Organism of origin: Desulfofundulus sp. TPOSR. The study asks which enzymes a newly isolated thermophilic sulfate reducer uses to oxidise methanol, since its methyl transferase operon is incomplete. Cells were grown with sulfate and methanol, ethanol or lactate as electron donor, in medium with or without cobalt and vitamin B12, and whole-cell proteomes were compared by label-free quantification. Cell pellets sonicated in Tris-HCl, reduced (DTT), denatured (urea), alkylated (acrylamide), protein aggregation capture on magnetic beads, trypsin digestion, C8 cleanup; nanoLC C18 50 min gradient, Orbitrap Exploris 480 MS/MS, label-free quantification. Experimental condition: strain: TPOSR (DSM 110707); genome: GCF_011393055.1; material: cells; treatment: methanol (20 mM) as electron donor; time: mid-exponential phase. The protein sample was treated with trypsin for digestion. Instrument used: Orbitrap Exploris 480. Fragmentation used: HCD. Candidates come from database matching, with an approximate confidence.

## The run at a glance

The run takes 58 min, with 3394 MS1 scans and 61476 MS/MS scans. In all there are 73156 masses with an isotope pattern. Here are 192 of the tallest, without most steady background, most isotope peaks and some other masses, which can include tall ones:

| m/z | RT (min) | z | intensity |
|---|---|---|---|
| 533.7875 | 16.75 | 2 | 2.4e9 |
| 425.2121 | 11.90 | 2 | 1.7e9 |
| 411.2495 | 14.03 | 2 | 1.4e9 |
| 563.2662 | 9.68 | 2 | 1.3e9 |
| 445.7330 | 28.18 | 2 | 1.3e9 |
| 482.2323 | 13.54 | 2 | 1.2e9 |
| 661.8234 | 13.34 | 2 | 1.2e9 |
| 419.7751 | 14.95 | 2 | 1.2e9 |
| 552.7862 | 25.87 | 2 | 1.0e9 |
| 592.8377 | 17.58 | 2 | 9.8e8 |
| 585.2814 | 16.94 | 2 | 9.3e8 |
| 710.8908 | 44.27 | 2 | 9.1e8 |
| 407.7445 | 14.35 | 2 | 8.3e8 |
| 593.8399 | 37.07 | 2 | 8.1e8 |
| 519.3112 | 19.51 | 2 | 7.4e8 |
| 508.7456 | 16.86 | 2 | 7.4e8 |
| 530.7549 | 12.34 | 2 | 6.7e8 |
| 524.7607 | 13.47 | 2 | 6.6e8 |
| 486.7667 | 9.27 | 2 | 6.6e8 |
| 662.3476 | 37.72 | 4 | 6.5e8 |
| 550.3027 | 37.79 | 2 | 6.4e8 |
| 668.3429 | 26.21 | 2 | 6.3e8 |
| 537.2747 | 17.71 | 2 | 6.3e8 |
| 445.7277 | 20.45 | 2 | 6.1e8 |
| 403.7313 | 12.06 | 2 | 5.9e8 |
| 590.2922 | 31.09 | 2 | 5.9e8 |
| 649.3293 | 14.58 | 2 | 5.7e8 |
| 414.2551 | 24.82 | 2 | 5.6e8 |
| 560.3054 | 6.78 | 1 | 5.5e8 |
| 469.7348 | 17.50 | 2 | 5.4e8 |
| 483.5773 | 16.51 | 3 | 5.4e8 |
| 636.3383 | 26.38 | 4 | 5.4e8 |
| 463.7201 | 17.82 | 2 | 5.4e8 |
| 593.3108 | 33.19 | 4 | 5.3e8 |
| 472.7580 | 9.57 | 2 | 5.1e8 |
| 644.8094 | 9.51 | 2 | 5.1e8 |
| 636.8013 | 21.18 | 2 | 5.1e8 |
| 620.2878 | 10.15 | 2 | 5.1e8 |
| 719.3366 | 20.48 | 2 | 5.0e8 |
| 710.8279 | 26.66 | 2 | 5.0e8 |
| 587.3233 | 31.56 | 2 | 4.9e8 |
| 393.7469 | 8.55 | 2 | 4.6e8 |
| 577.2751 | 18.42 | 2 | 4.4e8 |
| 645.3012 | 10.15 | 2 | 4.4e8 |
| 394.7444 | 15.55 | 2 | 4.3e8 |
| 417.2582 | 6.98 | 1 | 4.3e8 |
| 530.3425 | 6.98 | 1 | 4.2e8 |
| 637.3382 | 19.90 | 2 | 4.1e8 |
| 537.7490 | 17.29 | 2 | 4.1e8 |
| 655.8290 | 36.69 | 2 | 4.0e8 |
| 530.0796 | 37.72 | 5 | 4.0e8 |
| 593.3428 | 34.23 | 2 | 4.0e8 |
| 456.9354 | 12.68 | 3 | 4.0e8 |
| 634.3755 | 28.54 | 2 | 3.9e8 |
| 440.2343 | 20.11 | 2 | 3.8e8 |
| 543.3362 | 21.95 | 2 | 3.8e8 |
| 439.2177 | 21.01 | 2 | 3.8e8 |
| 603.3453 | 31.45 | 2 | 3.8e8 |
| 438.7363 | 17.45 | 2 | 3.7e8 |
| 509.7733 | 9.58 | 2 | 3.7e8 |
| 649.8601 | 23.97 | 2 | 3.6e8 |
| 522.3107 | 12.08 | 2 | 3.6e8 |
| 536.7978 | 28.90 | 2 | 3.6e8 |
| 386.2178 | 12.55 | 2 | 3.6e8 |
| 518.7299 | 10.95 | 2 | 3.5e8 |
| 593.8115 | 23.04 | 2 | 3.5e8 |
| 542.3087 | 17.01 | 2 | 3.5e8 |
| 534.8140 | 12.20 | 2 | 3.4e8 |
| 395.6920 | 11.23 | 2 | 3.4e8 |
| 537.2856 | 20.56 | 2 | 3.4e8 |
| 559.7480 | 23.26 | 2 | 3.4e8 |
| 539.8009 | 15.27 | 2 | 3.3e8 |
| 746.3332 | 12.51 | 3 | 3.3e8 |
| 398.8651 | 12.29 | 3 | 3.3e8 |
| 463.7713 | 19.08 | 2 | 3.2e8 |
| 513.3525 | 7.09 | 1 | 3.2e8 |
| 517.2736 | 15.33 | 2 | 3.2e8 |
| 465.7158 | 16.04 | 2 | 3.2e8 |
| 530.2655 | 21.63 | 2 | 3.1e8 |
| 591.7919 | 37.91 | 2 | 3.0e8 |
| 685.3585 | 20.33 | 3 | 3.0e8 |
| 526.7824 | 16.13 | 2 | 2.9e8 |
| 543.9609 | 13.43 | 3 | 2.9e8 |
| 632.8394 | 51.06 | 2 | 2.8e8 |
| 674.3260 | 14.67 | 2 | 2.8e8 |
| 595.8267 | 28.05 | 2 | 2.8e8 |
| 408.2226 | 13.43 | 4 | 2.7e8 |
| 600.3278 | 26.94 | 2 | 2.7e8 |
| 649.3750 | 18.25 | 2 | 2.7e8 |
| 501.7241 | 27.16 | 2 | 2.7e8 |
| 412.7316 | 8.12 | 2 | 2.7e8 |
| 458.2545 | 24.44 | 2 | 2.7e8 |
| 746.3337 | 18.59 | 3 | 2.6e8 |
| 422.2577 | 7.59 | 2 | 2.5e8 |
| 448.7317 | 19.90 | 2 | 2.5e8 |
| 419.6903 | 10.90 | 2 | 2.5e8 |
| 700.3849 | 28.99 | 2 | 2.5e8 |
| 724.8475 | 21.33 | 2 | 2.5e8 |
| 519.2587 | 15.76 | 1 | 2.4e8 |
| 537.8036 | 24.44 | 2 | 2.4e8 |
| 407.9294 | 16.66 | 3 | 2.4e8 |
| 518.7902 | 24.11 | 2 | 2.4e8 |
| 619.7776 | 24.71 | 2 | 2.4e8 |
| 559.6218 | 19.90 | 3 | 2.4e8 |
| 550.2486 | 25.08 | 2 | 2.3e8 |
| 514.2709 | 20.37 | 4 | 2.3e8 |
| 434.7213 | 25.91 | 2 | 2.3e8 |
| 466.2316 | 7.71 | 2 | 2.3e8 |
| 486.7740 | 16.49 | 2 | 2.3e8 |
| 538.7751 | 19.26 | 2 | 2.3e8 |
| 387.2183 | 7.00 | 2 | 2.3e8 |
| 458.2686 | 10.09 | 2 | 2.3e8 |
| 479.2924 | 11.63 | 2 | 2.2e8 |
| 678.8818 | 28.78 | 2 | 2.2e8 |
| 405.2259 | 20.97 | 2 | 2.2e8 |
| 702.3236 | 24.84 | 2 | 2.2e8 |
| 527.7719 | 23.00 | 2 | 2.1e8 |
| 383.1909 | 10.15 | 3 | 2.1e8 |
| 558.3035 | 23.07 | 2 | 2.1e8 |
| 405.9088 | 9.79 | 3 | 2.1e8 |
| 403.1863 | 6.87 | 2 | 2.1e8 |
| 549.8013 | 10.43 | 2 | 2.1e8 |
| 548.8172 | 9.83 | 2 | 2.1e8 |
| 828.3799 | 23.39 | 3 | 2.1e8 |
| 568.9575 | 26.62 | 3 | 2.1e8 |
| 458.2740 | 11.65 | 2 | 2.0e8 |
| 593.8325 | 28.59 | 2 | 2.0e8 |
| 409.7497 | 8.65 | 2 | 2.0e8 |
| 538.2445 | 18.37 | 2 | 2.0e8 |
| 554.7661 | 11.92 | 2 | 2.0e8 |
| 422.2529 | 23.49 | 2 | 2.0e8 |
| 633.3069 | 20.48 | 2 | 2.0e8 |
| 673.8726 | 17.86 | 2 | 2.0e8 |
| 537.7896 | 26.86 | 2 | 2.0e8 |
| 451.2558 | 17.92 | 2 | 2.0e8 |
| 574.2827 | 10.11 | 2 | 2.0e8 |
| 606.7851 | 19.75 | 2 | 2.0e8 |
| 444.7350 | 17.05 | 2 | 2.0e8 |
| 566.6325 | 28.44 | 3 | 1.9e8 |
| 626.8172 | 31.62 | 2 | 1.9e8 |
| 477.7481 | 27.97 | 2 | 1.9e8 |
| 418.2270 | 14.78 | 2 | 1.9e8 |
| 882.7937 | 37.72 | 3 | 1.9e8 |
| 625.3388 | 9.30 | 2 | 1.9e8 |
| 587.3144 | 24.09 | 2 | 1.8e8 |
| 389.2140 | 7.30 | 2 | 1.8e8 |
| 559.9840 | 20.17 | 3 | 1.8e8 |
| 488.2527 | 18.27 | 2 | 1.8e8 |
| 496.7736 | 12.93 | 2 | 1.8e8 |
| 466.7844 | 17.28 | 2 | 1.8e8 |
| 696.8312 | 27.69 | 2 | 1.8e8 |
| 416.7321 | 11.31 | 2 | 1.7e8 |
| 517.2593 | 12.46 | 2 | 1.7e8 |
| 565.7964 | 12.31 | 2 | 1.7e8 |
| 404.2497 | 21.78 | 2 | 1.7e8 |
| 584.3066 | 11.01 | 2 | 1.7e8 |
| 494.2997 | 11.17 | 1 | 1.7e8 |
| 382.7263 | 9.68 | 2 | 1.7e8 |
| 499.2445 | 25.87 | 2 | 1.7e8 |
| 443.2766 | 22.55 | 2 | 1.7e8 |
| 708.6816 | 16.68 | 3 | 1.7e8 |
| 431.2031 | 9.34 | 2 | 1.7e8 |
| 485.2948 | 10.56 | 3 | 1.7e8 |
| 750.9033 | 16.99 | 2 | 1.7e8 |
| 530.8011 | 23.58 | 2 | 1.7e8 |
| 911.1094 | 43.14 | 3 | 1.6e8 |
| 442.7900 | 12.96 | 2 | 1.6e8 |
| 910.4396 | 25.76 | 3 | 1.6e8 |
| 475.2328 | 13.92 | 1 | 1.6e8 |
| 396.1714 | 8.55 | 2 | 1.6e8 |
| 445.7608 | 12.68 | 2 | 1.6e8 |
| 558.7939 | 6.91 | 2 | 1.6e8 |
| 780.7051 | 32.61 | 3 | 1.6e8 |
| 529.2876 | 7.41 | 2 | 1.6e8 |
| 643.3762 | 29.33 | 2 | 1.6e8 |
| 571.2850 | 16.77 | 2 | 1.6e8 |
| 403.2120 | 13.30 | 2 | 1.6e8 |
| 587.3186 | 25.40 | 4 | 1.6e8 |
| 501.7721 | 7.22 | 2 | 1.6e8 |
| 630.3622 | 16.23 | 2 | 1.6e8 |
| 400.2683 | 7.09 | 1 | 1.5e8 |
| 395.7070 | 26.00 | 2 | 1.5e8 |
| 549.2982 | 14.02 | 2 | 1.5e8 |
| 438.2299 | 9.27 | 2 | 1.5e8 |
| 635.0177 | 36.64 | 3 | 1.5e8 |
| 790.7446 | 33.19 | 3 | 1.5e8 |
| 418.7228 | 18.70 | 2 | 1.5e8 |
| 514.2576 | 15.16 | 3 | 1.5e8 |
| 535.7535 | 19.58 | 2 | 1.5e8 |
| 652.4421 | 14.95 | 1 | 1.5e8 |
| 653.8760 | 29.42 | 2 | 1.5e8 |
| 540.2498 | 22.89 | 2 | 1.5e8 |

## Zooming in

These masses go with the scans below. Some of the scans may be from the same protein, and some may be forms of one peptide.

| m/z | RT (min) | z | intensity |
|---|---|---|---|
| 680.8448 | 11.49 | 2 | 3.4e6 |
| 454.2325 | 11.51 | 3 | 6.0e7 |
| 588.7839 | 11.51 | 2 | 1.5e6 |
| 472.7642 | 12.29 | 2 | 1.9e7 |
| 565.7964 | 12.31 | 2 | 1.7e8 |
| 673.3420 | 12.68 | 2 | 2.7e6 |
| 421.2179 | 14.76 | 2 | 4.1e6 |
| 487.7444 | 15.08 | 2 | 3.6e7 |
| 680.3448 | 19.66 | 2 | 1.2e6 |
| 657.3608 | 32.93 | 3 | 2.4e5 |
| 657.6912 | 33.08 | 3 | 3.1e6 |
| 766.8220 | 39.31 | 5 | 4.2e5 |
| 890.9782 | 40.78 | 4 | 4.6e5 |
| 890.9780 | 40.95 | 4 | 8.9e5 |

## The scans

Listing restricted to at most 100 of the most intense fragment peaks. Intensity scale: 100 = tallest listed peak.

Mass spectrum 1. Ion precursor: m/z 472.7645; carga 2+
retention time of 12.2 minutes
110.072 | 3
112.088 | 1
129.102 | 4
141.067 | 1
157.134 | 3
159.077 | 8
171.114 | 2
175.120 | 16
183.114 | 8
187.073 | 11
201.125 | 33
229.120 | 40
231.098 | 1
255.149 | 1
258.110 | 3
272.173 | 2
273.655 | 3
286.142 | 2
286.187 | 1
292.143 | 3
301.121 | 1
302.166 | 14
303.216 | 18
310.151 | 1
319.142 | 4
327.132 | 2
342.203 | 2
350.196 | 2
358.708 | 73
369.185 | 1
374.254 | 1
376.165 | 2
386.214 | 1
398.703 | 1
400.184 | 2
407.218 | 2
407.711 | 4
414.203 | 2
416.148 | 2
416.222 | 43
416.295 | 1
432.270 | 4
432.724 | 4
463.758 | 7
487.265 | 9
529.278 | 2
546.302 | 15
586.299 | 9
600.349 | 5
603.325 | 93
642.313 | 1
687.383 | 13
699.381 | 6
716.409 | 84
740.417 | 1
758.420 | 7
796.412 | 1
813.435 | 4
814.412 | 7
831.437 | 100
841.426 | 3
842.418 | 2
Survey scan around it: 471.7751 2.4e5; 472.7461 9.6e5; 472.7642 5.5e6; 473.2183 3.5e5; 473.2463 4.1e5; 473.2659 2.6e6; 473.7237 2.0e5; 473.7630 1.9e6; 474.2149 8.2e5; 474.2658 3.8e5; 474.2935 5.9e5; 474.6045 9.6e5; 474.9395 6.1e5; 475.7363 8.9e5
Best candidate: IDLGNEKR
Posterior probability: 0.99
Protein: Uncharacterized 2Fe-2 and 4Fe-4S clusters-containing protein, contains DUF4445 domain (SAMN02745219_02136, A0A1M6HWW1, Desulfofundulus thermosubterraneus)
Labelled peaks: y7 (831.437); y5 (603.325); y6 (716.409); y6^2 (358.708); y7^2 (416.222); b2 (229.120); a2 (201.125); y2 (303.216); y1 (175.120); y4 (546.302); y5^2 (302.166); y5-NH3 (586.299); y7-NH3 (814.412); precursor-H2O^2 (463.758); y6-NH3 (699.381); y7-NH3^2 (407.711); y4^2 (273.655); y7-H2O^2 (407.218); b3 (342.203); y4-NH3 (529.278); internal LGNE (414.203); y6-NH3^2 (350.196); internal DLG (286.142); internal LG (171.114); internal DLGN (400.184); b6 (642.313); imm. R-NH3 (112.088); y2-NH3 (286.187)

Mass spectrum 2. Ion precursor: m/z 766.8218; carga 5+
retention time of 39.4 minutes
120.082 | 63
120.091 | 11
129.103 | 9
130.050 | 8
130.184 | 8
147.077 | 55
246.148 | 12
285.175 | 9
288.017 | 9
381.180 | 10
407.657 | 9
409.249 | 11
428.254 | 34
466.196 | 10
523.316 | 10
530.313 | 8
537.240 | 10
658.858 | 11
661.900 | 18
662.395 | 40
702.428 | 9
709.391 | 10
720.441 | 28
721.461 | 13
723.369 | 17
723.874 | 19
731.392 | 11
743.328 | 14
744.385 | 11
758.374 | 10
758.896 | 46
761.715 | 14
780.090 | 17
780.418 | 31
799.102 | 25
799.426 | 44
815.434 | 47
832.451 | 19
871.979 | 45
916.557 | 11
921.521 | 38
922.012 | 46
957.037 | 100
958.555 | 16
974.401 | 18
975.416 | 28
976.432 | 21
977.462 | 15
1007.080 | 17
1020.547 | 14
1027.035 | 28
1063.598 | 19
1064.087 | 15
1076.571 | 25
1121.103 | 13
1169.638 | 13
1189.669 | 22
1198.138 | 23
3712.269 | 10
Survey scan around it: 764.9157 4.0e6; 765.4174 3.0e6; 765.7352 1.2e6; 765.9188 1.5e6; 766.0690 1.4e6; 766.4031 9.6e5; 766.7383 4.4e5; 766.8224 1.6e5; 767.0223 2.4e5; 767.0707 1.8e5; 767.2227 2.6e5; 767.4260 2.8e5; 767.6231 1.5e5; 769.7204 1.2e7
Best candidate: AAIIHTLPVESGFVGPDNVAVLIAEEPYREPEKIR
Posterior probability: 0.90
Protein: Uncharacterized 2Fe-2 and 4Fe-4S clusters-containing protein, contains DUF4445 domain (SAMN02745219_02136, A0A1M6HWW1, Desulfofundulus thermosubterraneus)
Labelled peaks: y16^2 (957.037); imm. F (120.082); y13^2 (815.434); y12^2 (758.896); y14^2 (871.979); y15^2 (921.521); y20^3+i (780.418); b7 (720.441); y21^3 (799.102); y21^2 (1198.138); b12 (1189.669); y18^2 (1063.598); y11^2+i (723.874); y11^2 (723.369); y20^3 (780.090); b29^3 (1020.547); y20^2 (1169.638); y19^2 (1121.103); b9 (916.557); y10^2 (658.858); b8^2 (409.249); y18^3 (709.391); b7-H2O (702.428)

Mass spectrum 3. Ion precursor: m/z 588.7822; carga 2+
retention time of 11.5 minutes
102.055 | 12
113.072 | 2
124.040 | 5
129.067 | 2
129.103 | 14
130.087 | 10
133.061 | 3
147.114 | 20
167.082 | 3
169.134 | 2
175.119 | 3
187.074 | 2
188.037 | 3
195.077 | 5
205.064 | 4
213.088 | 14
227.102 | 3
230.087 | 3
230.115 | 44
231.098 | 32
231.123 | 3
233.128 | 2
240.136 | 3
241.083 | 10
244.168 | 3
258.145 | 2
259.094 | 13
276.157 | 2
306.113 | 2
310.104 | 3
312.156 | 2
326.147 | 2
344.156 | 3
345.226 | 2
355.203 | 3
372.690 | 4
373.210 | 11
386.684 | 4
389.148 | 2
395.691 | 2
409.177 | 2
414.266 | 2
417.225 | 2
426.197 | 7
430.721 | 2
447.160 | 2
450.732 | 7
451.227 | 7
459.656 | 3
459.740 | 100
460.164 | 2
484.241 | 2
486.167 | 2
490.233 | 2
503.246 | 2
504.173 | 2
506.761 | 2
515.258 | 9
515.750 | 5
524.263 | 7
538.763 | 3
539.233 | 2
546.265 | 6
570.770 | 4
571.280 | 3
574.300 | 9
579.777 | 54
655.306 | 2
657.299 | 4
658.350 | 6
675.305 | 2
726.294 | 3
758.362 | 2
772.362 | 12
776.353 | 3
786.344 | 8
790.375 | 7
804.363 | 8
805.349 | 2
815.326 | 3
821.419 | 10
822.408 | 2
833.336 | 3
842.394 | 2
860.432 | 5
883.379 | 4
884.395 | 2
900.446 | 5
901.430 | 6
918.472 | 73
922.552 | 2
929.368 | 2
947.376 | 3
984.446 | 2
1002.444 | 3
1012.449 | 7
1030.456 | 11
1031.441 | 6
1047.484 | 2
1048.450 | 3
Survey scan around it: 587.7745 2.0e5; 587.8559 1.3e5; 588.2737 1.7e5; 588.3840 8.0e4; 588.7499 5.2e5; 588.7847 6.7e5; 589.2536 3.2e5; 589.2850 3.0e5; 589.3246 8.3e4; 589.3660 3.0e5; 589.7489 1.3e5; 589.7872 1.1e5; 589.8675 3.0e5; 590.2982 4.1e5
Best candidate: EEPYREPEK
Posterior probability: 0.99
Protein: Uncharacterized 2Fe-2 and 4Fe-4S clusters-containing protein, contains DUF4445 domain (SAMN02745219_02136, A0A1M6HWW1, Desulfofundulus thermosubterraneus)
Labelled peaks: y7^2 (459.740); y7 (918.472); precursor-H2O^2 (579.777); a2 (231.098); y1 (147.114); y1-H2O (129.103); b2 (259.094); internal PYREPE (772.362); a1 (102.055); y3 (373.210); b8 (1030.456); b2-H2O (241.083); y1-NH3 (130.087); y6 (821.419); y8-H2O^2 (515.258); b6-H2O (786.344); b6 (804.363); y7-H2O^2 (450.732); y7-NH3^2 (451.227); y8^2 (524.263); b8-H2O (1012.449); y5 (658.350); y8-NH3^2 (515.750); b5-H2O (657.299); internal EP (227.102); y3-H2O (355.203); y4-H2O (484.241); b5 (675.305); y2-H2O (258.145); y2 (276.157); internal PYR (417.225)

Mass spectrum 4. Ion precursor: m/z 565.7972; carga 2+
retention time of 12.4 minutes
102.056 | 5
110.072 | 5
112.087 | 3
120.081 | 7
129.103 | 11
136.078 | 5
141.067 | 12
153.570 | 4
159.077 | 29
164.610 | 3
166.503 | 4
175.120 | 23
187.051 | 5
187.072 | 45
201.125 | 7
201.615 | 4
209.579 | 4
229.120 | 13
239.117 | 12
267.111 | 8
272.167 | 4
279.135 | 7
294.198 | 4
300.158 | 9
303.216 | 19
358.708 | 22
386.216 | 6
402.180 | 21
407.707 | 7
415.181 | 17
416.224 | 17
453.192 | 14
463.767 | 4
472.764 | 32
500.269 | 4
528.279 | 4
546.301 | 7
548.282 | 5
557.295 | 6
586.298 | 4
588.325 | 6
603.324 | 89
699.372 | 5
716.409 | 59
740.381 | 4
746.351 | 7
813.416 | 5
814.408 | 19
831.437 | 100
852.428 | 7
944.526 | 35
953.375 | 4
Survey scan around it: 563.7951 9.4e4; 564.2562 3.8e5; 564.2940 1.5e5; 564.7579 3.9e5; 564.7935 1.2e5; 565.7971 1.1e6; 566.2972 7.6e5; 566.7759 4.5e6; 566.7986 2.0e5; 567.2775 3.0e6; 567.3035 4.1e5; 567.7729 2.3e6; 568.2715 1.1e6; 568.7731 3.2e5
Against scan 1, the neutral mass is about 186.07 Da heavier. The two peak together, so the shorter may have broken off the longer in the ion source. The peaks in common include scan 1's y1, y2, y4, y5, y6, y6^2, y7 and y7^2. Shifted by that mass: scan 1's b2 to 415.181 (b4 here).
Best candidate: GEIDLGNEKR
Posterior probability: 0.99
Protein: Uncharacterized 2Fe-2 and 4Fe-4S clusters-containing protein, contains DUF4445 domain (SAMN02745219_02136, A0A1M6HWW1, Desulfofundulus thermosubterraneus)
Labelled peaks: y7 (831.437); y5 (603.324); y6 (716.409); b2 (187.072); y8 (944.526); y8^2 (472.764); a2 (159.077); y1 (175.120); y6^2 (358.708); y2 (303.216); y7-NH3 (814.408); y7^2 (416.224); b4 (415.181); internal ID (229.120); b3 (300.158); y4 (546.301); y7-NH3^2 (407.707); internal ID-CO (201.125); imm. E (102.056); y7-H2O (813.416); y5-NH3 (586.298); imm. R-NH3 (112.087)

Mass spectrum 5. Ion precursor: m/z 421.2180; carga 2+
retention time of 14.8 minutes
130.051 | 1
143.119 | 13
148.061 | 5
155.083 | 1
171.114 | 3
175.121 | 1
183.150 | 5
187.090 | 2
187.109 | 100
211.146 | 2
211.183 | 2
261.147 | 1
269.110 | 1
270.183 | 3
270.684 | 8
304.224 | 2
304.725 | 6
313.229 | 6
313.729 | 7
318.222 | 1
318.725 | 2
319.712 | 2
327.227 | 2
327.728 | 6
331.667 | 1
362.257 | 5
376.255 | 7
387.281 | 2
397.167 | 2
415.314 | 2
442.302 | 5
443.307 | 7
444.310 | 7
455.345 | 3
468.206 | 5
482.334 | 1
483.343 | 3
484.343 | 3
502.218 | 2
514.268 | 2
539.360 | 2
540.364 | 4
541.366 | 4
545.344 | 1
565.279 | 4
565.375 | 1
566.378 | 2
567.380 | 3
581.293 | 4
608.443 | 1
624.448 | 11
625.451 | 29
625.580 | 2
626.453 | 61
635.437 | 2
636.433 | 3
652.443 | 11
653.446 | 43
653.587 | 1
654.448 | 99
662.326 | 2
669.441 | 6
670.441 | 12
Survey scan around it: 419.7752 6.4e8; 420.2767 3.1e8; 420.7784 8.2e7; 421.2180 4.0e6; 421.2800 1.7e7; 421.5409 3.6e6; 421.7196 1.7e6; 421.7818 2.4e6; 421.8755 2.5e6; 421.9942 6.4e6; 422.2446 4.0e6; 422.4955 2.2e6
Best candidate: MHQAIIE
Posterior probability: 0.45
Protein: Uncharacterized 2Fe-2 and 4Fe-4S clusters-containing protein, contains DUF4445 domain (SAMN02745219_02136, A0A1M6HWW1, Desulfofundulus thermosubterraneus), if the peptide is right
Labelled peaks: y1 (148.061); b4 (468.206); b5 (581.293); b3 (397.167); b2 (269.110); y2 (261.147); y1-H2O (130.051)

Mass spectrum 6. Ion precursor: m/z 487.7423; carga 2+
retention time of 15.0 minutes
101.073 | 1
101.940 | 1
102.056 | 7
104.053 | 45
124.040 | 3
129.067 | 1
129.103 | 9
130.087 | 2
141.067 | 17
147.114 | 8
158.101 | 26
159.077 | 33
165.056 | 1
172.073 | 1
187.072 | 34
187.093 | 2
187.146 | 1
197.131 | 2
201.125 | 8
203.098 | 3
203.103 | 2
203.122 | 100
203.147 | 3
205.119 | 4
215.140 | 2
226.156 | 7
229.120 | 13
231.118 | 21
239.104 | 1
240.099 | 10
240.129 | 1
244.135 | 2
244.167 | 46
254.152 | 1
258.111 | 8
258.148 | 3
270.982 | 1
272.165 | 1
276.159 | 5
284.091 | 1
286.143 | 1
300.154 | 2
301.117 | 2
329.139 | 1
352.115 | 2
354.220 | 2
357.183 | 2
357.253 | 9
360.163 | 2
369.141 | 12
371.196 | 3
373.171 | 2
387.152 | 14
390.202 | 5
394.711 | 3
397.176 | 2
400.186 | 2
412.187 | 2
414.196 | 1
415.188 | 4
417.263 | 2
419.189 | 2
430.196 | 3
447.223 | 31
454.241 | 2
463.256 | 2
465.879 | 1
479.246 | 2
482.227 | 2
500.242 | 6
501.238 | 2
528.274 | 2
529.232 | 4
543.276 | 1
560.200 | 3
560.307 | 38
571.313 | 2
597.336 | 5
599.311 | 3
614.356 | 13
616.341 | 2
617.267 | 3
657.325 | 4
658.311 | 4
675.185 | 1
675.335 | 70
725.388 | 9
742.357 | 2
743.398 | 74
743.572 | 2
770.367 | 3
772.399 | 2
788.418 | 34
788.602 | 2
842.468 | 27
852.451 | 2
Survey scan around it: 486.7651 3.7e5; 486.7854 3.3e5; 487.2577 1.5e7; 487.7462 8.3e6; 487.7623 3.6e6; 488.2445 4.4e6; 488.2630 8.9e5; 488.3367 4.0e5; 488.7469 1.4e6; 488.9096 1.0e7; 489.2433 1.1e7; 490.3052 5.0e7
Against scan 4, the neutral mass is about 156.11 Da lighter. Recurring here: scan 4's b2, b3 and b4. Shifted by that mass: that scan's y4 to 390.202 (y3 here), y5 to 447.223 (y4 here), y6 to 560.307 (y5 here), y7 to 675.335 (y6 here), y8 to 788.418 (y7 here).
Best candidate: GEIDLGNEK
Posterior probability: 0.90
Protein: Uncharacterized 2Fe-2 and 4Fe-4S clusters-containing protein, contains DUF4445 domain (SAMN02745219_02136, A0A1M6HWW1, Desulfofundulus thermosubterraneus)
Labelled peaks: y6 (675.335); y5 (560.307); y7 (788.418); b2 (187.072); a2 (159.077); y4 (447.223); y1-H2O (129.103); y1 (147.114); imm. E (102.056); y2 (276.159); y3 (390.202); b4 (415.188); y6-H2O (657.325); y6-NH3 (658.311); y2-H2O (258.148); y7^2 (394.711); y4-NH3 (430.196); internal DLGN (400.186); internal GNE (301.117); y1-NH3 (130.087); b3 (300.154); y3-NH3 (373.171); b5 (528.274); b4-H2O (397.176); a3 (272.165); internal DLG (286.143); y5-NH3 (543.276)

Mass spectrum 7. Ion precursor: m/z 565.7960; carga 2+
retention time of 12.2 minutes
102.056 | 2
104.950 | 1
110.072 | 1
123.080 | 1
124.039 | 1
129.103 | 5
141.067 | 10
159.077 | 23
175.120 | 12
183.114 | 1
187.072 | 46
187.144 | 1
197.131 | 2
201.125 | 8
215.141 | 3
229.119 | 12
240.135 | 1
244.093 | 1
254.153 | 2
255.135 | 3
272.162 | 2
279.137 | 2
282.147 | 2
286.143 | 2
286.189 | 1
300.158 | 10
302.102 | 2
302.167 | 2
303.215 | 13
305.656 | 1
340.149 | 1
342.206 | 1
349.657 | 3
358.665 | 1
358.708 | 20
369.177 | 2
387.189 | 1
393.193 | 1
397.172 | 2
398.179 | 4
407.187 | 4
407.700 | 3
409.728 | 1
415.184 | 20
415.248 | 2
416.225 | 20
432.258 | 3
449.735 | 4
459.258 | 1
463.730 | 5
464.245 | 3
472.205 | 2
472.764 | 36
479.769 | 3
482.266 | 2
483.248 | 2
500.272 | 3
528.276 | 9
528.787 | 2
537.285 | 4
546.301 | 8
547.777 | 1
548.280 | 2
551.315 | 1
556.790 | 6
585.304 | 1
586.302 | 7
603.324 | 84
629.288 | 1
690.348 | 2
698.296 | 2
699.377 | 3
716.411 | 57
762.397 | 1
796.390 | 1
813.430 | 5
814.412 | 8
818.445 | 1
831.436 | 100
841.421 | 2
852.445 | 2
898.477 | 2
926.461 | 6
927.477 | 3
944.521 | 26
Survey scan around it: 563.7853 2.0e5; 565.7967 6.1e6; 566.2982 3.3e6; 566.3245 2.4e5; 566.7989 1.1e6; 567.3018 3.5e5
The same precursor as scan 4 and at about the same time. The peaks in common include that scan's y4, y5, y6, y6^2, y7, y7^2, y8 and y8^2.
Best candidate: GEIDLGNEKR
Posterior probability: 0.99
Protein: Uncharacterized 2Fe-2 and 4Fe-4S clusters-containing protein, contains DUF4445 domain (SAMN02745219_02136, A0A1M6HWW1, Desulfofundulus thermosubterraneus)
Labelled peaks: y7 (831.436); y5 (603.324); y6 (716.411); b2 (187.072); y8^2 (472.764); y8 (944.521); a2 (159.077); b4 (415.184); y7^2 (416.225); y6^2 (358.708); y2 (303.215); internal ID (229.119); y1 (175.120); b3 (300.158); y4 (546.301); internal ID-CO (201.125); y7-NH3 (814.412); y5-NH3 (586.302); precursor-H2O^2 (556.790); y7-H2O (813.430); y9^2 (537.285); y6-NH3 (699.377); y3 (432.258); y5^2 (302.167); imm. E (102.056); a3 (272.162); b4-H2O (397.172); b3-H2O (282.147); internal DLG (286.143); y2-NH3 (286.189); a4 (387.189); internal NE (244.093); internal IDL (342.206)

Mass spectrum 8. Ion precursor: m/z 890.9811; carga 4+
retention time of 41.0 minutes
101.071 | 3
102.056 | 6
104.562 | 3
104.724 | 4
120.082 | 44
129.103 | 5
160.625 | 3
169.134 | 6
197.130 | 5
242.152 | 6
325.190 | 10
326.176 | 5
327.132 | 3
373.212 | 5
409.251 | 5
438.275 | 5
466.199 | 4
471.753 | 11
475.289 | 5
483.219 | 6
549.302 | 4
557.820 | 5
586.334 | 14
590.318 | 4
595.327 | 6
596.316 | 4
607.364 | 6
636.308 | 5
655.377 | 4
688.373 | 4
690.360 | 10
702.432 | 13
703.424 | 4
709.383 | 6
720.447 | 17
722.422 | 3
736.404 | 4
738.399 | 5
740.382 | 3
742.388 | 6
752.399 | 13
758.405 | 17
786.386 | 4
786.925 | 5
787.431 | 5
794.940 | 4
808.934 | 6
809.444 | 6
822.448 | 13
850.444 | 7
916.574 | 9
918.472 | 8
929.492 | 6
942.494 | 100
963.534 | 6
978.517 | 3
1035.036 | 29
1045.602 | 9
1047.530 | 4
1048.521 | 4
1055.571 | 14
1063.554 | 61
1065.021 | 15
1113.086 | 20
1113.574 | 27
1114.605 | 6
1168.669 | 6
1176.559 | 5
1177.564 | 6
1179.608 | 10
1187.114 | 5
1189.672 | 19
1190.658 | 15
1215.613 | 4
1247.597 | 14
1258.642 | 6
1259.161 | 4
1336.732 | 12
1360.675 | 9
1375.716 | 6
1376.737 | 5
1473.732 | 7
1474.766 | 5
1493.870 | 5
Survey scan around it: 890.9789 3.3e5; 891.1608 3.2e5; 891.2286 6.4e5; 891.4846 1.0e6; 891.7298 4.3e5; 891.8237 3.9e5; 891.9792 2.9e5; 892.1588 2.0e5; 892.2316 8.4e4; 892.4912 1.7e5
Against scan 2, the neutral mass is about 269.18 Da lighter. The peaks in common include scan 2's b7, b8^2, b9 and b12. Shifted by that mass, divided by the ion's charge: scan 2's y15^2 to 786.925 (y13^2 here), y16^2 to 822.448 (y14^2 here), y20^2 to 1035.036 (y18^2 here), y20^3 to 690.360 (y18^3 here), y21^2 to 1063.554 (y19^2 here).
Best candidate: AAIIHTLPVESGFVGPDNVAVLIAEEPYREPEK
Posterior probability: 0.99
Protein: Uncharacterized 2Fe-2 and 4Fe-4S clusters-containing protein, contains DUF4445 domain (SAMN02745219_02136, A0A1M6HWW1, Desulfofundulus thermosubterraneus)
Labelled peaks: y19^2 (1063.554); imm. F (120.082); y18^2 (1035.036); y20^2 (1113.086); b12 (1189.672); b7 (720.447); y10 (1247.597); b12-H2O^2 (586.334); b7-H2O (702.432); y14^2 (822.448); b13 (1336.732); y18^3 (690.360); b10 (1045.602); y11 (1360.675); b9 (916.574); y7 (918.472); y12 (1473.732); imm. E (102.056); y9+i (1177.564); b11-H2O (1114.605); b6 (607.364); b12^2 (595.327); b14-H2O^2 (709.383); y20^3 (742.388); y23^2 (1258.642); internal PV-CO (169.134); y9 (1176.559); y13^2+i (787.431); y3 (373.212); b11-H2O^2 (557.820); b8^2 (409.251); y1-H2O (129.103); internal PV (197.130); y13^2 (786.925); y8 (1047.530); internal PDN (327.132)

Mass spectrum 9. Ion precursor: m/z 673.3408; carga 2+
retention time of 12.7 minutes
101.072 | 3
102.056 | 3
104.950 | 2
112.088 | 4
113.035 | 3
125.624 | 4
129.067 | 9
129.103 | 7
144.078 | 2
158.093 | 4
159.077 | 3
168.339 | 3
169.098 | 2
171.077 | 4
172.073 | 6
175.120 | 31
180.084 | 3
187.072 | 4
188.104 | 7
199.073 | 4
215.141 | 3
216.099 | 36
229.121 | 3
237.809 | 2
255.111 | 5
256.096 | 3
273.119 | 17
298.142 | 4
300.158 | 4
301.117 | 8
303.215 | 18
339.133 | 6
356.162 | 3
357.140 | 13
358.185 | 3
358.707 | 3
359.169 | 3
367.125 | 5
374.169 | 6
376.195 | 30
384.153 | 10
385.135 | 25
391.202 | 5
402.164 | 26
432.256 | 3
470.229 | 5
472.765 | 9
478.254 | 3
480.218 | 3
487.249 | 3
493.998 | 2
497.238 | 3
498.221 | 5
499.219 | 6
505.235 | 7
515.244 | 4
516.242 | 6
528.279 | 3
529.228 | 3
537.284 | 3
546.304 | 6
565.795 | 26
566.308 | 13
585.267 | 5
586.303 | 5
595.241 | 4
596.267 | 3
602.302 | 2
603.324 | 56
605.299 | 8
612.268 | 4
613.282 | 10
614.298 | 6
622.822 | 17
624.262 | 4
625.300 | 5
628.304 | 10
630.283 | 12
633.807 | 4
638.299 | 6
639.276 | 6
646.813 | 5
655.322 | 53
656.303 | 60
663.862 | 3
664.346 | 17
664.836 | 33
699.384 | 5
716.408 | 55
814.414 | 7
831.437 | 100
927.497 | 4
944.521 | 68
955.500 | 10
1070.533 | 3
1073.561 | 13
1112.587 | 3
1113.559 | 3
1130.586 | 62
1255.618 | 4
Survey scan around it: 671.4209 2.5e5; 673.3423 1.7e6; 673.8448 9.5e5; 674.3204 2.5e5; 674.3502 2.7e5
Compared with scan 4, this peptide measures about 215.09 Da heavier. The peaks in common include scan 4's y2, y4, y5, y6, y6^2, y7, y8 and y8^2. Moved by the same mass: scan 4's b2 to 402.164 (b4 here), b3 to 515.244 (b5 here), b4 to 630.283 (b6 here).
Best candidate: TNGEIDLGNEKR
Posterior probability: 0.99
Protein: Uncharacterized 2Fe-2 and 4Fe-4S clusters-containing protein, contains DUF4445 domain (SAMN02745219_02136, A0A1M6HWW1, Desulfofundulus thermosubterraneus)
Labelled peaks: y7 (831.437); y8 (944.521); y10 (1130.586); y5 (603.324); y6 (716.408); b2 (216.099); y1 (175.120); y10^2 (565.795); b4 (402.164); b4-NH3 (385.135); y2 (303.215); b3 (273.119); y11^2 (622.822); y9 (1073.561); b6 (630.283); b4-H2O (384.153); y8^2 (472.765); internal NGE (301.117); a2 (188.104); y7-NH3 (814.414); internal NG (172.073); y11-NH3^2 (614.298); y4 (546.304); a4 (374.169); b3-H2O (255.111); y5-NH3 (586.303); b5-NH3 (498.221); y6-NH3 (699.384); b6-H2O (612.268); y8-NH3 (927.497); internal GE (187.072); b2-NH3 (199.073); b5 (515.244); imm. R-NH3 (112.088); internal GEI (300.158); y1-NH3 (158.093); b5-H2O (497.238); y9^2 (537.284); y10-NH3 (1113.559); y3 (432.256); internal GE-CO (159.077); imm. E (102.056); y6^2 (358.707); internal ID (229.121); b3-NH3 (256.096); internal NG-CO (144.078)

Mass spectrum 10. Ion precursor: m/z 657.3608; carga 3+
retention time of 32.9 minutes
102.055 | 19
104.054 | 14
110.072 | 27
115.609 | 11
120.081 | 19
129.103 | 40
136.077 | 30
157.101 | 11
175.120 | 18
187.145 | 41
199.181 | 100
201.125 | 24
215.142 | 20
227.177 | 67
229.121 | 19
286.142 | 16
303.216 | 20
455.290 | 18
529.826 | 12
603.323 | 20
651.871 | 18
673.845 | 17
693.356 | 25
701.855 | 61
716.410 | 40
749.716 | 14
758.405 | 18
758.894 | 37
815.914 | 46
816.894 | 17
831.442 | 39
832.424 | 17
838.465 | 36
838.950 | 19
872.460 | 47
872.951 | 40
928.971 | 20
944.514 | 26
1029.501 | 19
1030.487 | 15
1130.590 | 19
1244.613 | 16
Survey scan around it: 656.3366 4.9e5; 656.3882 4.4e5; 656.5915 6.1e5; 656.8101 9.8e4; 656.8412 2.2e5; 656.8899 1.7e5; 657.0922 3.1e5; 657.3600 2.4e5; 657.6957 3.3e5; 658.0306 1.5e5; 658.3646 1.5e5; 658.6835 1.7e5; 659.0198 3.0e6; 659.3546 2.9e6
Relative to scan 9, the neutral mass is about 624.39 Da heavier. Shared peaks include scan 9's y1, y2, y5, y6, y7, y8 and y10.
Best candidate: LIIDIGTNGEIDLGNEKR
Posterior probability: 0.99
Protein: Uncharacterized 2Fe-2 and 4Fe-4S clusters-containing protein, contains DUF4445 domain (SAMN02745219_02136, A0A1M6HWW1, Desulfofundulus thermosubterraneus)
Labelled peaks: a2 (199.181); b2 (227.177); y13^2 (701.855); y16^2 (872.460); y15^2 (815.914); y6 (716.410); y7 (831.442); y8 (944.514); internal ID-CO (201.125); y5 (603.323); y2 (303.216); y10 (1130.590); internal ID (229.121); imm. E (102.055); b4 (455.290); y1 (175.120); y14^2 (758.405); internal DIG (286.142)

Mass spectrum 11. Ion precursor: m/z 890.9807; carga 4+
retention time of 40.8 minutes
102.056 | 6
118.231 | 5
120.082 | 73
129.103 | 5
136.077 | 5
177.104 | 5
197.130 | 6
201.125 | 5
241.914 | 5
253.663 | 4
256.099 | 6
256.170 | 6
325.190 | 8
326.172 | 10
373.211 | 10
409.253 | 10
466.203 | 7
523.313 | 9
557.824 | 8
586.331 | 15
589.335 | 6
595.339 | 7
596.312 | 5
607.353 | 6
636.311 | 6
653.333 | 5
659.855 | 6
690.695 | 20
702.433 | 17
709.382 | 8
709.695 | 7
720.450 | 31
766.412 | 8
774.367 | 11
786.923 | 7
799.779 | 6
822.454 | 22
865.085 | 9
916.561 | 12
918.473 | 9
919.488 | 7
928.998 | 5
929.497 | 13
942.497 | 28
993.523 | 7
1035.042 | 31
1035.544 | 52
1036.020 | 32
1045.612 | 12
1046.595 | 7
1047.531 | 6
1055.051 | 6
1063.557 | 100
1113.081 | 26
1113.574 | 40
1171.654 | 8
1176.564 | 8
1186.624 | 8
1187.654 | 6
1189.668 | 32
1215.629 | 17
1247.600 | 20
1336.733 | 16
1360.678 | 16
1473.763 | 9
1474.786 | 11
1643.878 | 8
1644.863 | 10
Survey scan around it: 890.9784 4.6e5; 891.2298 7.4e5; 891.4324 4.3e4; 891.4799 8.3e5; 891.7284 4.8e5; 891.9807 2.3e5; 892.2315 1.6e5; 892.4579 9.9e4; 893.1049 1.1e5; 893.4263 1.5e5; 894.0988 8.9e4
The same precursor as scan 8 and at about the same time. The peaks in common include scan 8's y10, y11, y12, y13^2, y14^2, y18^2, y19^2 and y20^2.
Best candidate: AAIIHTLPVESGFVGPDNVAVLIAEEPYREPEK
Posterior probability: 0.99
Protein: Uncharacterized 2Fe-2 and 4Fe-4S clusters-containing protein, contains DUF4445 domain (SAMN02745219_02136, A0A1M6HWW1, Desulfofundulus thermosubterraneus)
Labelled peaks: y19^2 (1063.557); imm. F (120.082); y18^2+i (1035.544); y20^2+i (1113.574); b12 (1189.668); b7 (720.450); y18^2 (1035.042); y20^2 (1113.081); y14^2 (822.454); y10 (1247.600); b7-H2O (702.433); y11 (1360.678); b13 (1336.733); b12-H2O^2 (586.331); b9 (916.561); b10 (1045.612); y30-NH3^2 (1644.863); b8^2 (409.253); y3 (373.211); internal PVE (326.172); b10^2 (523.313); y7 (918.473); y12 (1473.763); b12-H2O (1171.654); y21^2 (1186.624); y9 (1176.564); y19^3 (709.382); y14 (1643.878); b11-H2O^2 (557.824); y13^2 (786.923); b12^2 (595.339); internal PV (197.130); y8 (1047.531); imm. E (102.056); b6 (607.353); y19-NH3^2 (1055.051); b3 (256.170); b13-H2O^2 (659.855); y16^2 (928.998); y1-H2O (129.103); imm. Y (136.077); internal PDNVAV (596.312); b5^2 (253.663)

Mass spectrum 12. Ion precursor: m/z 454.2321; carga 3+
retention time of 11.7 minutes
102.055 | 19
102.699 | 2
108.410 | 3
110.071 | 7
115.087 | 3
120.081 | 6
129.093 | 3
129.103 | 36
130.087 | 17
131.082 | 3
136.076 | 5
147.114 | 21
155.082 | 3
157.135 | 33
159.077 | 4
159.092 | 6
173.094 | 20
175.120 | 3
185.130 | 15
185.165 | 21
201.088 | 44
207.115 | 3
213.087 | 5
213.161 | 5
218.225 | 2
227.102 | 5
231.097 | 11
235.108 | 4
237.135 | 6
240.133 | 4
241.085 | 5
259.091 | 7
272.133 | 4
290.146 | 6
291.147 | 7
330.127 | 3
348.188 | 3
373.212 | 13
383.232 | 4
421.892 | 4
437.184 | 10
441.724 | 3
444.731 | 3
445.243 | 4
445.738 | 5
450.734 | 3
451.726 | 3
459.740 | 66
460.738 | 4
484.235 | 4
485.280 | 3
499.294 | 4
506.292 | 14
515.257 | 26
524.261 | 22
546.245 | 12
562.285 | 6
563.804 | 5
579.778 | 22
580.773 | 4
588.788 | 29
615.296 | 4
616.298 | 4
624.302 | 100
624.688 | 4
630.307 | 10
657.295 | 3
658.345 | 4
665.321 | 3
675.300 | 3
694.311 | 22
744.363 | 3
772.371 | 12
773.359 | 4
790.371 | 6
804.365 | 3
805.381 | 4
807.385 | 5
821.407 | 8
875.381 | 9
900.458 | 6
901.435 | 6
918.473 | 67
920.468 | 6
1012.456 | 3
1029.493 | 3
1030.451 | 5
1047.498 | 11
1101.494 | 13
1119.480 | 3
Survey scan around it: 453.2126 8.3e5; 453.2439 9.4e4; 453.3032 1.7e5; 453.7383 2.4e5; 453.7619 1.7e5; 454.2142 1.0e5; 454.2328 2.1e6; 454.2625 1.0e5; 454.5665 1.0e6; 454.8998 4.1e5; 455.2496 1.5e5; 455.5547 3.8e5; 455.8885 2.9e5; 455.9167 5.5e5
Relative to scan 3, the neutral mass is about 184.12 Da heavier. The two peak together, so the shorter may have broken off the longer in the ion source. Recurring here: that scan's y1, y3, y5, y6, y7, y7^2 and y8^2.
Best candidate: IAEEPYREPEK
Posterior probability: 0.99
Protein: Uncharacterized 2Fe-2 and 4Fe-4S clusters-containing protein, contains DUF4445 domain (SAMN02745219_02136, A0A1M6HWW1, Desulfofundulus thermosubterraneus)
Labelled peaks: y10^2 (624.302); y7 (918.473); y7^2 (459.740); internal AE (201.088); y1-H2O (129.103); a2 (157.135); y9^2 (588.788); y8-H2O^2 (515.257); y9-H2O^2 (579.778); y8^2 (524.261); y1 (147.114); internal AE-CO (173.094); imm. E (102.055); y1-NH3 (130.087); b2 (185.130); y3 (373.212); internal PYREPE (772.371); y8 (1047.498); internal EE-CO (231.097); y6 (821.407); internal EE (259.091); y7-NH3 (901.435); y7-H2O (900.458); internal EE-H2O (241.085); internal EP (227.102); imm. Y (136.076); y5 (658.345); y4-H2O (484.235); y10-H2O^2 (615.296); y8-H2O (1029.493); y7-H2O^2 (450.734)

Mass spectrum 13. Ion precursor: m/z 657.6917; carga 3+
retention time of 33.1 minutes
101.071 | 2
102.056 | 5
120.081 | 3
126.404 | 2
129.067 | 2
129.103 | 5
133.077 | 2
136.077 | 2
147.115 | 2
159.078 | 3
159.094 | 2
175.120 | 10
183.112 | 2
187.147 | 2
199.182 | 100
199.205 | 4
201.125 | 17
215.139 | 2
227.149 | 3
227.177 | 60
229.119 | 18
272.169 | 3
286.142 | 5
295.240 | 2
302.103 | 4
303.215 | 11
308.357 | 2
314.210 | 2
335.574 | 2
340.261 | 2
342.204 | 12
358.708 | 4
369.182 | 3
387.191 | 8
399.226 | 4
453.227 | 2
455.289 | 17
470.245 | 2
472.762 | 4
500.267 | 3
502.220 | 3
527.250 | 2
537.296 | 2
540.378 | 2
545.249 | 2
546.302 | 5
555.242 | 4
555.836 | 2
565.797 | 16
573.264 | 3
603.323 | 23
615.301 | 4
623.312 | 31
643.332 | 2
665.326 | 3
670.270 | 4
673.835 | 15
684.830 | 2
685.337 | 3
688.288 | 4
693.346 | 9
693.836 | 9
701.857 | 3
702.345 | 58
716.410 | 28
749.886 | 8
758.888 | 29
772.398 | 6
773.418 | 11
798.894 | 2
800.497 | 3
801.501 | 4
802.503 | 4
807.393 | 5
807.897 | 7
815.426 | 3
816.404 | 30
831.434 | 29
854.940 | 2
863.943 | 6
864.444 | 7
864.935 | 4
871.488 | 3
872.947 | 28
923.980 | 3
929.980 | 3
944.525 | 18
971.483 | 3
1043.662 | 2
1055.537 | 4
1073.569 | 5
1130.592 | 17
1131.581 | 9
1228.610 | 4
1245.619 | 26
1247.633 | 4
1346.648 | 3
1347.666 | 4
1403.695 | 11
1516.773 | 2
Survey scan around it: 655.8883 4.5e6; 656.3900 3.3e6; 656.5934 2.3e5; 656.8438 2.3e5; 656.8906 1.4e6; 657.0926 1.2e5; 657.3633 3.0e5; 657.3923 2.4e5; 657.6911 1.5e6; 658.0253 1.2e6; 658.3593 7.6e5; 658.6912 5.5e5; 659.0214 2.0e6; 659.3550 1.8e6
Relative to scan 10, this peptide measures about 0.99 Da heavier. Shared peaks include scan 10's b4, y1, y2, y5, y6, y7, y8 and y10. Shifted by that mass, divided by the ion's charge: scan 10's y13^2 to 702.345, y14^2 to 758.888, y15^2 to 816.404, y16^2 to 872.947.
Best candidate: LIIDIGTN[Deamidated]GEIDLGNEKR
Posterior probability: 0.99
Protein: Uncharacterized 2Fe-2 and 4Fe-4S clusters-containing protein, contains DUF4445 domain (SAMN02745219_02136, A0A1M6HWW1, Desulfofundulus thermosubterraneus)
Labelled peaks: a2 (199.182); b2 (227.177); y13^2 (702.345); y11^2 (623.312); y15^2 (816.404); y14^2 (758.888); y7 (831.434); y6 (716.410); y16^2 (872.947); y11 (1245.619); y5 (603.323); internal ID (229.119); y8 (944.525); b4 (455.289); internal ID-CO (201.125); y10 (1130.592); y10^2 (565.797); y12^2 (673.835); internal IID (342.204); y13 (1403.695); y2 (303.215); y1 (175.120); y13-H2O^2 (693.346); y13-NH3^2 (693.836); y14-H2O^2 (749.886); internal DIGT (387.191); y16-H2O^2+i (864.444); y15-NH3^2 (807.897); y16-H2O^2 (863.943); imm. E (102.056); y15-H2O^2 (807.393); y4 (546.302); internal DIG (286.142); y9 (1073.569); y6^2 (358.708); internal IDIG (399.226); y8^2 (472.762); y12-NH3^2 (665.326); internal GT (159.078); y12 (1346.648); b3 (340.261); y14 (1516.773)

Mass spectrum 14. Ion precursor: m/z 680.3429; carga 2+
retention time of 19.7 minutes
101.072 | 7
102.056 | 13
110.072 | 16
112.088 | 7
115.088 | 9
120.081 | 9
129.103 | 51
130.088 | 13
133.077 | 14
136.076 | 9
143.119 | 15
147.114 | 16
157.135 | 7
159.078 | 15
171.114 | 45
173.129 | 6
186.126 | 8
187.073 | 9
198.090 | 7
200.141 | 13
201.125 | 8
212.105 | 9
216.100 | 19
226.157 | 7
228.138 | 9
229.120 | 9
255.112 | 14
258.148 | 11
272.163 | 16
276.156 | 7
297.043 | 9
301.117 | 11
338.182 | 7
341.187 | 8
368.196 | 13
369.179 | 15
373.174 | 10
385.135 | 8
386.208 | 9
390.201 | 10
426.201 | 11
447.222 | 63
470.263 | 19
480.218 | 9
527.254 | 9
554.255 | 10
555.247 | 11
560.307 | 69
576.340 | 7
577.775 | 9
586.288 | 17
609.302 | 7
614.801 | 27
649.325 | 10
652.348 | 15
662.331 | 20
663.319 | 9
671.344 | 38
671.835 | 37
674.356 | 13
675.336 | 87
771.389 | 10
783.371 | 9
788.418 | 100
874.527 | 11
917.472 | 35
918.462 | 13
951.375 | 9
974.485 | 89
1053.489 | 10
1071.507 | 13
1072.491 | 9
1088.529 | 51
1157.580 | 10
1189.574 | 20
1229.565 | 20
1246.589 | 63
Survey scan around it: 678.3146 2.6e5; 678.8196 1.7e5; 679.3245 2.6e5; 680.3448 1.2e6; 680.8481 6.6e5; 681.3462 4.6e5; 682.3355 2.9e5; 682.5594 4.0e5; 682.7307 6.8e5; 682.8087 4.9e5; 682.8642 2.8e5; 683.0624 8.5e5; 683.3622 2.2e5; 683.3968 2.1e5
Relative to scan 6, the neutral mass is about 385.20 Da heavier. Shared peaks include scan 6's y1, y2, y3, y4, y5, y6 and y7.
Best candidate: IGTNGEIDLGNEK
Posterior probability: 0.99
Protein: Uncharacterized 2Fe-2 and 4Fe-4S clusters-containing protein, contains DUF4445 domain (SAMN02745219_02136, A0A1M6HWW1, Desulfofundulus thermosubterraneus)
Labelled peaks: y7 (788.418); y9 (974.485); y6 (675.336); y5 (560.307); y12 (1246.589); y4 (447.222); y1-H2O (129.103); y10 (1088.529); b2 (171.114); precursor-H2O^2 (671.344); precursor-NH3^2 (671.835); y8 (917.472); y12-H2O^2 (614.801); y11 (1189.574); y12-NH3 (1229.565); internal TN (216.100); y11-H2O^2 (586.288); y1 (147.114); b3 (272.163); internal GT (159.078); a2 (143.119); b4-NH3 (369.179); b4-H2O (368.196); imm. E (102.056); y10-NH3 (1071.507); y1-NH3 (130.088); internal NGE (301.117); b5-NH3 (426.201); y2-H2O (258.148); b6-NH3 (555.247); y3 (390.201); b6-H2O (554.255); y3-NH3 (373.174); y7-NH3 (771.389); internal ID (229.120); internal GE (187.073); b4 (386.208); internal ID-CO (201.125); internal TN-H2O (198.090); y2 (276.156)

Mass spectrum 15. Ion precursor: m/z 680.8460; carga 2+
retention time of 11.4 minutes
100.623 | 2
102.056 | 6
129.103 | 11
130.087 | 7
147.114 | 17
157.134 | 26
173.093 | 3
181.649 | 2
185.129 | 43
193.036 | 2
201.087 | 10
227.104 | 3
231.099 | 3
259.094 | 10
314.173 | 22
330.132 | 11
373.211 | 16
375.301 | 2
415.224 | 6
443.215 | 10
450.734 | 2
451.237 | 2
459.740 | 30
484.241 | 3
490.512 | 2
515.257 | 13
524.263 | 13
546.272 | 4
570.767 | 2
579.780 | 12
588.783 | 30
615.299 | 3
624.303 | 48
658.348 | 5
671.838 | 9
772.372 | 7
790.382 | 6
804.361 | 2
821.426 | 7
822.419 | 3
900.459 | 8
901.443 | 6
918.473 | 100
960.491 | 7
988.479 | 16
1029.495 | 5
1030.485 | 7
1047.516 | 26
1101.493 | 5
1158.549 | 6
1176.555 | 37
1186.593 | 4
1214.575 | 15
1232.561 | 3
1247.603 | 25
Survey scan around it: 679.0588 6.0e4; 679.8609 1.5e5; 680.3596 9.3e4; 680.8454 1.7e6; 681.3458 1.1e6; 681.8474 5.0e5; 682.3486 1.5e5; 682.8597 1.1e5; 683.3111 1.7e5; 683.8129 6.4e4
Same neutral mass as scan 12, in a different charge state and at about the same time. Shared peaks include scan 12's y3, y6, y7, y7^2, y8, y8^2, y9^2 and y10^2.
Best candidate: IAEEPYREPEK
Posterior probability: 0.99
Protein: Uncharacterized 2Fe-2 and 4Fe-4S clusters-containing protein, contains DUF4445 domain (SAMN02745219_02136, A0A1M6HWW1, Desulfofundulus thermosubterraneus)
Labelled peaks: y7 (918.473); y10^2 (624.303); b2 (185.129); y9 (1176.555); y7^2 (459.740); y9^2 (588.783); a2 (157.134); y8 (1047.516); y10 (1247.603); b3 (314.173); y1 (147.114); y3 (373.211); b8 (988.479); b10 (1214.575); y8-H2O^2 (515.257); y8^2 (524.263); y9-H2O^2 (579.780); y1-H2O (129.103); internal AEE (330.132); b4 (443.215); internal AE (201.087); internal EE (259.094); precursor-H2O^2 (671.838); y7-H2O (900.459); y1-NH3 (130.087); internal PYREPE (772.372); y8-NH3 (1030.485); y6 (821.426); imm. E (102.056); y7-NH3 (901.443); y9-H2O (1158.549); a4 (415.224); internal EPYR (546.272); y4-H2O (484.241); y10-H2O^2 (615.299); internal EE-CO (231.099); internal EP (227.104); internal AE-CO (173.093); y7-H2O^2 (450.734)

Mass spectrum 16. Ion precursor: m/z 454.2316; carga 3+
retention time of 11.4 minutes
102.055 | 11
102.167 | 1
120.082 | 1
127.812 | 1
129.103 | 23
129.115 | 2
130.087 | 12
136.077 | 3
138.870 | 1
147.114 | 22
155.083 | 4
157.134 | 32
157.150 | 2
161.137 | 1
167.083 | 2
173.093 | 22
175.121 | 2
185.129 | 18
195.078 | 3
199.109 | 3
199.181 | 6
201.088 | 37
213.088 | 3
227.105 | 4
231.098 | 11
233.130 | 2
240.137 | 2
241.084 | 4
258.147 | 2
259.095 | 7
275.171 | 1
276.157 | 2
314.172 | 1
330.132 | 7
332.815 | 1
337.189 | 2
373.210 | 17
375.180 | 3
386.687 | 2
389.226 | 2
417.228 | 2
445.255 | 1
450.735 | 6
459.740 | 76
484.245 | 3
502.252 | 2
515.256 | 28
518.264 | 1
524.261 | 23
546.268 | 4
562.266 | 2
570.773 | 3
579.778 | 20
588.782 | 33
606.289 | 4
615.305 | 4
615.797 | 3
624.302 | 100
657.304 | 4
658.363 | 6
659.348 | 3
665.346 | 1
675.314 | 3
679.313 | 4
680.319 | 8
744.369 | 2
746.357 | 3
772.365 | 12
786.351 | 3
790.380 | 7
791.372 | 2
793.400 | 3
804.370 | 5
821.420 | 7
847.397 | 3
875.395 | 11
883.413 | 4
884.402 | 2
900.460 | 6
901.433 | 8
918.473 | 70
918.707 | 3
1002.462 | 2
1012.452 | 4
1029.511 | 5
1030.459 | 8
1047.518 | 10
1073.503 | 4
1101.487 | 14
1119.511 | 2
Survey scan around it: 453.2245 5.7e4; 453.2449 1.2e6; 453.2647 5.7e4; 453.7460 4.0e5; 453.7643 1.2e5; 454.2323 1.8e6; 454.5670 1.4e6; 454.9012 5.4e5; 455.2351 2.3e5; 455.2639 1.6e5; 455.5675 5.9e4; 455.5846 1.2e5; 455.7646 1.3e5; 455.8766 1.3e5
The same precursor as scan 12 and at about the same time. The peaks in common include scan 12's y3, y6, y7, y7^2, y8, y8^2, y9^2 and y10^2.
Best candidate: IAEEPYREPEK
Posterior probability: 0.99
Protein: Uncharacterized 2Fe-2 and 4Fe-4S clusters-containing protein, contains DUF4445 domain (SAMN02745219_02136, A0A1M6HWW1, Desulfofundulus thermosubterraneus)
Labelled peaks: y10^2 (624.302); y7^2 (459.740); y7 (918.473); internal AE (201.088); y9^2 (588.782); a2 (157.134); y8-H2O^2 (515.256); y8^2 (524.261); y1-H2O (129.103); y1 (147.114); internal AE-CO (173.093); y9-H2O^2 (579.778); b2 (185.129); y3 (373.210); internal PYREPE (772.365); y1-NH3 (130.087); imm. E (102.055); internal EE-CO (231.098); y8 (1047.518); internal EE (259.095); y6 (821.420); internal AEE (330.132); y7-H2O^2 (450.735); y7-H2O (900.460); y8-H2O (1029.511); internal EE-H2O (241.084); internal EPYR (546.268); internal EP (227.105); imm. Y (136.077); y4-H2O (484.245); internal EP-CO (199.109); internal PYR (417.228); y2-H2O (258.147); imm. R (129.115); y2 (276.157); y4 (502.252); b3 (314.172)

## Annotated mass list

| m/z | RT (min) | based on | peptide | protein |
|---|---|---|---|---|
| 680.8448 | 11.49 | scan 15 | IAEEPYREPEK | Uncharacterized 2Fe-2 and 4Fe-4S clusters-containing protein, contains DUF4445 domain (A0A1M6HWW1) |
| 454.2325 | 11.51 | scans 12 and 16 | IAEEPYREPEK | Uncharacterized 2Fe-2 and 4Fe-4S clusters-containing protein, contains DUF4445 domain (A0A1M6HWW1) |
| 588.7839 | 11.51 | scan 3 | EEPYREPEK | Uncharacterized 2Fe-2 and 4Fe-4S clusters-containing protein, contains DUF4445 domain (A0A1M6HWW1) |
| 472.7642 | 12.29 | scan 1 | IDLGNEKR | Uncharacterized 2Fe-2 and 4Fe-4S clusters-containing protein, contains DUF4445 domain (A0A1M6HWW1) |
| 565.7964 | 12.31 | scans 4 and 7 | GEIDLGNEKR | Uncharacterized 2Fe-2 and 4Fe-4S clusters-containing protein, contains DUF4445 domain (A0A1M6HWW1) |
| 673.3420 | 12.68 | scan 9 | TNGEIDLGNEKR | Uncharacterized 2Fe-2 and 4Fe-4S clusters-containing protein, contains DUF4445 domain (A0A1M6HWW1) |
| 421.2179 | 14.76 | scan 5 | MHQAIIE (only a guess) | Uncharacterized 2Fe-2 and 4Fe-4S clusters-containing protein, contains DUF4445 domain (A0A1M6HWW1), if the peptide is right |
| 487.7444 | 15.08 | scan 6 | GEIDLGNEK | Uncharacterized 2Fe-2 and 4Fe-4S clusters-containing protein, contains DUF4445 domain (A0A1M6HWW1) |
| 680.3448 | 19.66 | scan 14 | IGTNGEIDLGNEK | Uncharacterized 2Fe-2 and 4Fe-4S clusters-containing protein, contains DUF4445 domain (A0A1M6HWW1) |
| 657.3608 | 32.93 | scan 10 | LIIDIGTNGEIDLGNEKR | Uncharacterized 2Fe-2 and 4Fe-4S clusters-containing protein, contains DUF4445 domain (A0A1M6HWW1) |
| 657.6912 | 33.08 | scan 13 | LIIDIGTN[Deamidated]GEIDLGNEKR | Uncharacterized 2Fe-2 and 4Fe-4S clusters-containing protein, contains DUF4445 domain (A0A1M6HWW1) |
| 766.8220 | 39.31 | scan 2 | AAIIHTLPVESGFVGPDNVAVLIAEEPYREPEKIR | Uncharacterized 2Fe-2 and 4Fe-4S clusters-containing protein, contains DUF4445 domain (A0A1M6HWW1) |
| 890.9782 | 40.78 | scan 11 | AAIIHTLPVESGFVGPDNVAVLIAEEPYREPEK | Uncharacterized 2Fe-2 and 4Fe-4S clusters-containing protein, contains DUF4445 domain (A0A1M6HWW1) |
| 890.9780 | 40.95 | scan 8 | AAIIHTLPVESGFVGPDNVAVLIAEEPYREPEK | Uncharacterized 2Fe-2 and 4Fe-4S clusters-containing protein, contains DUF4445 domain (A0A1M6HWW1) |

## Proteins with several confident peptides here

- Scans 1, 2, 3, 4, 6, 7, 8, 9, 10, 11, 12, 13, 14, 15 and 16: 10 peptides of Uncharacterized 2Fe-2 and 4Fe-4S clusters-containing protein, contains DUF4445 domain (SAMN02745219_02136, A0A1M6HWW1, Desulfofundulus thermosubterraneus). These scans cover residues 341-393 of its 649 residues. Scan 5 may belong here too.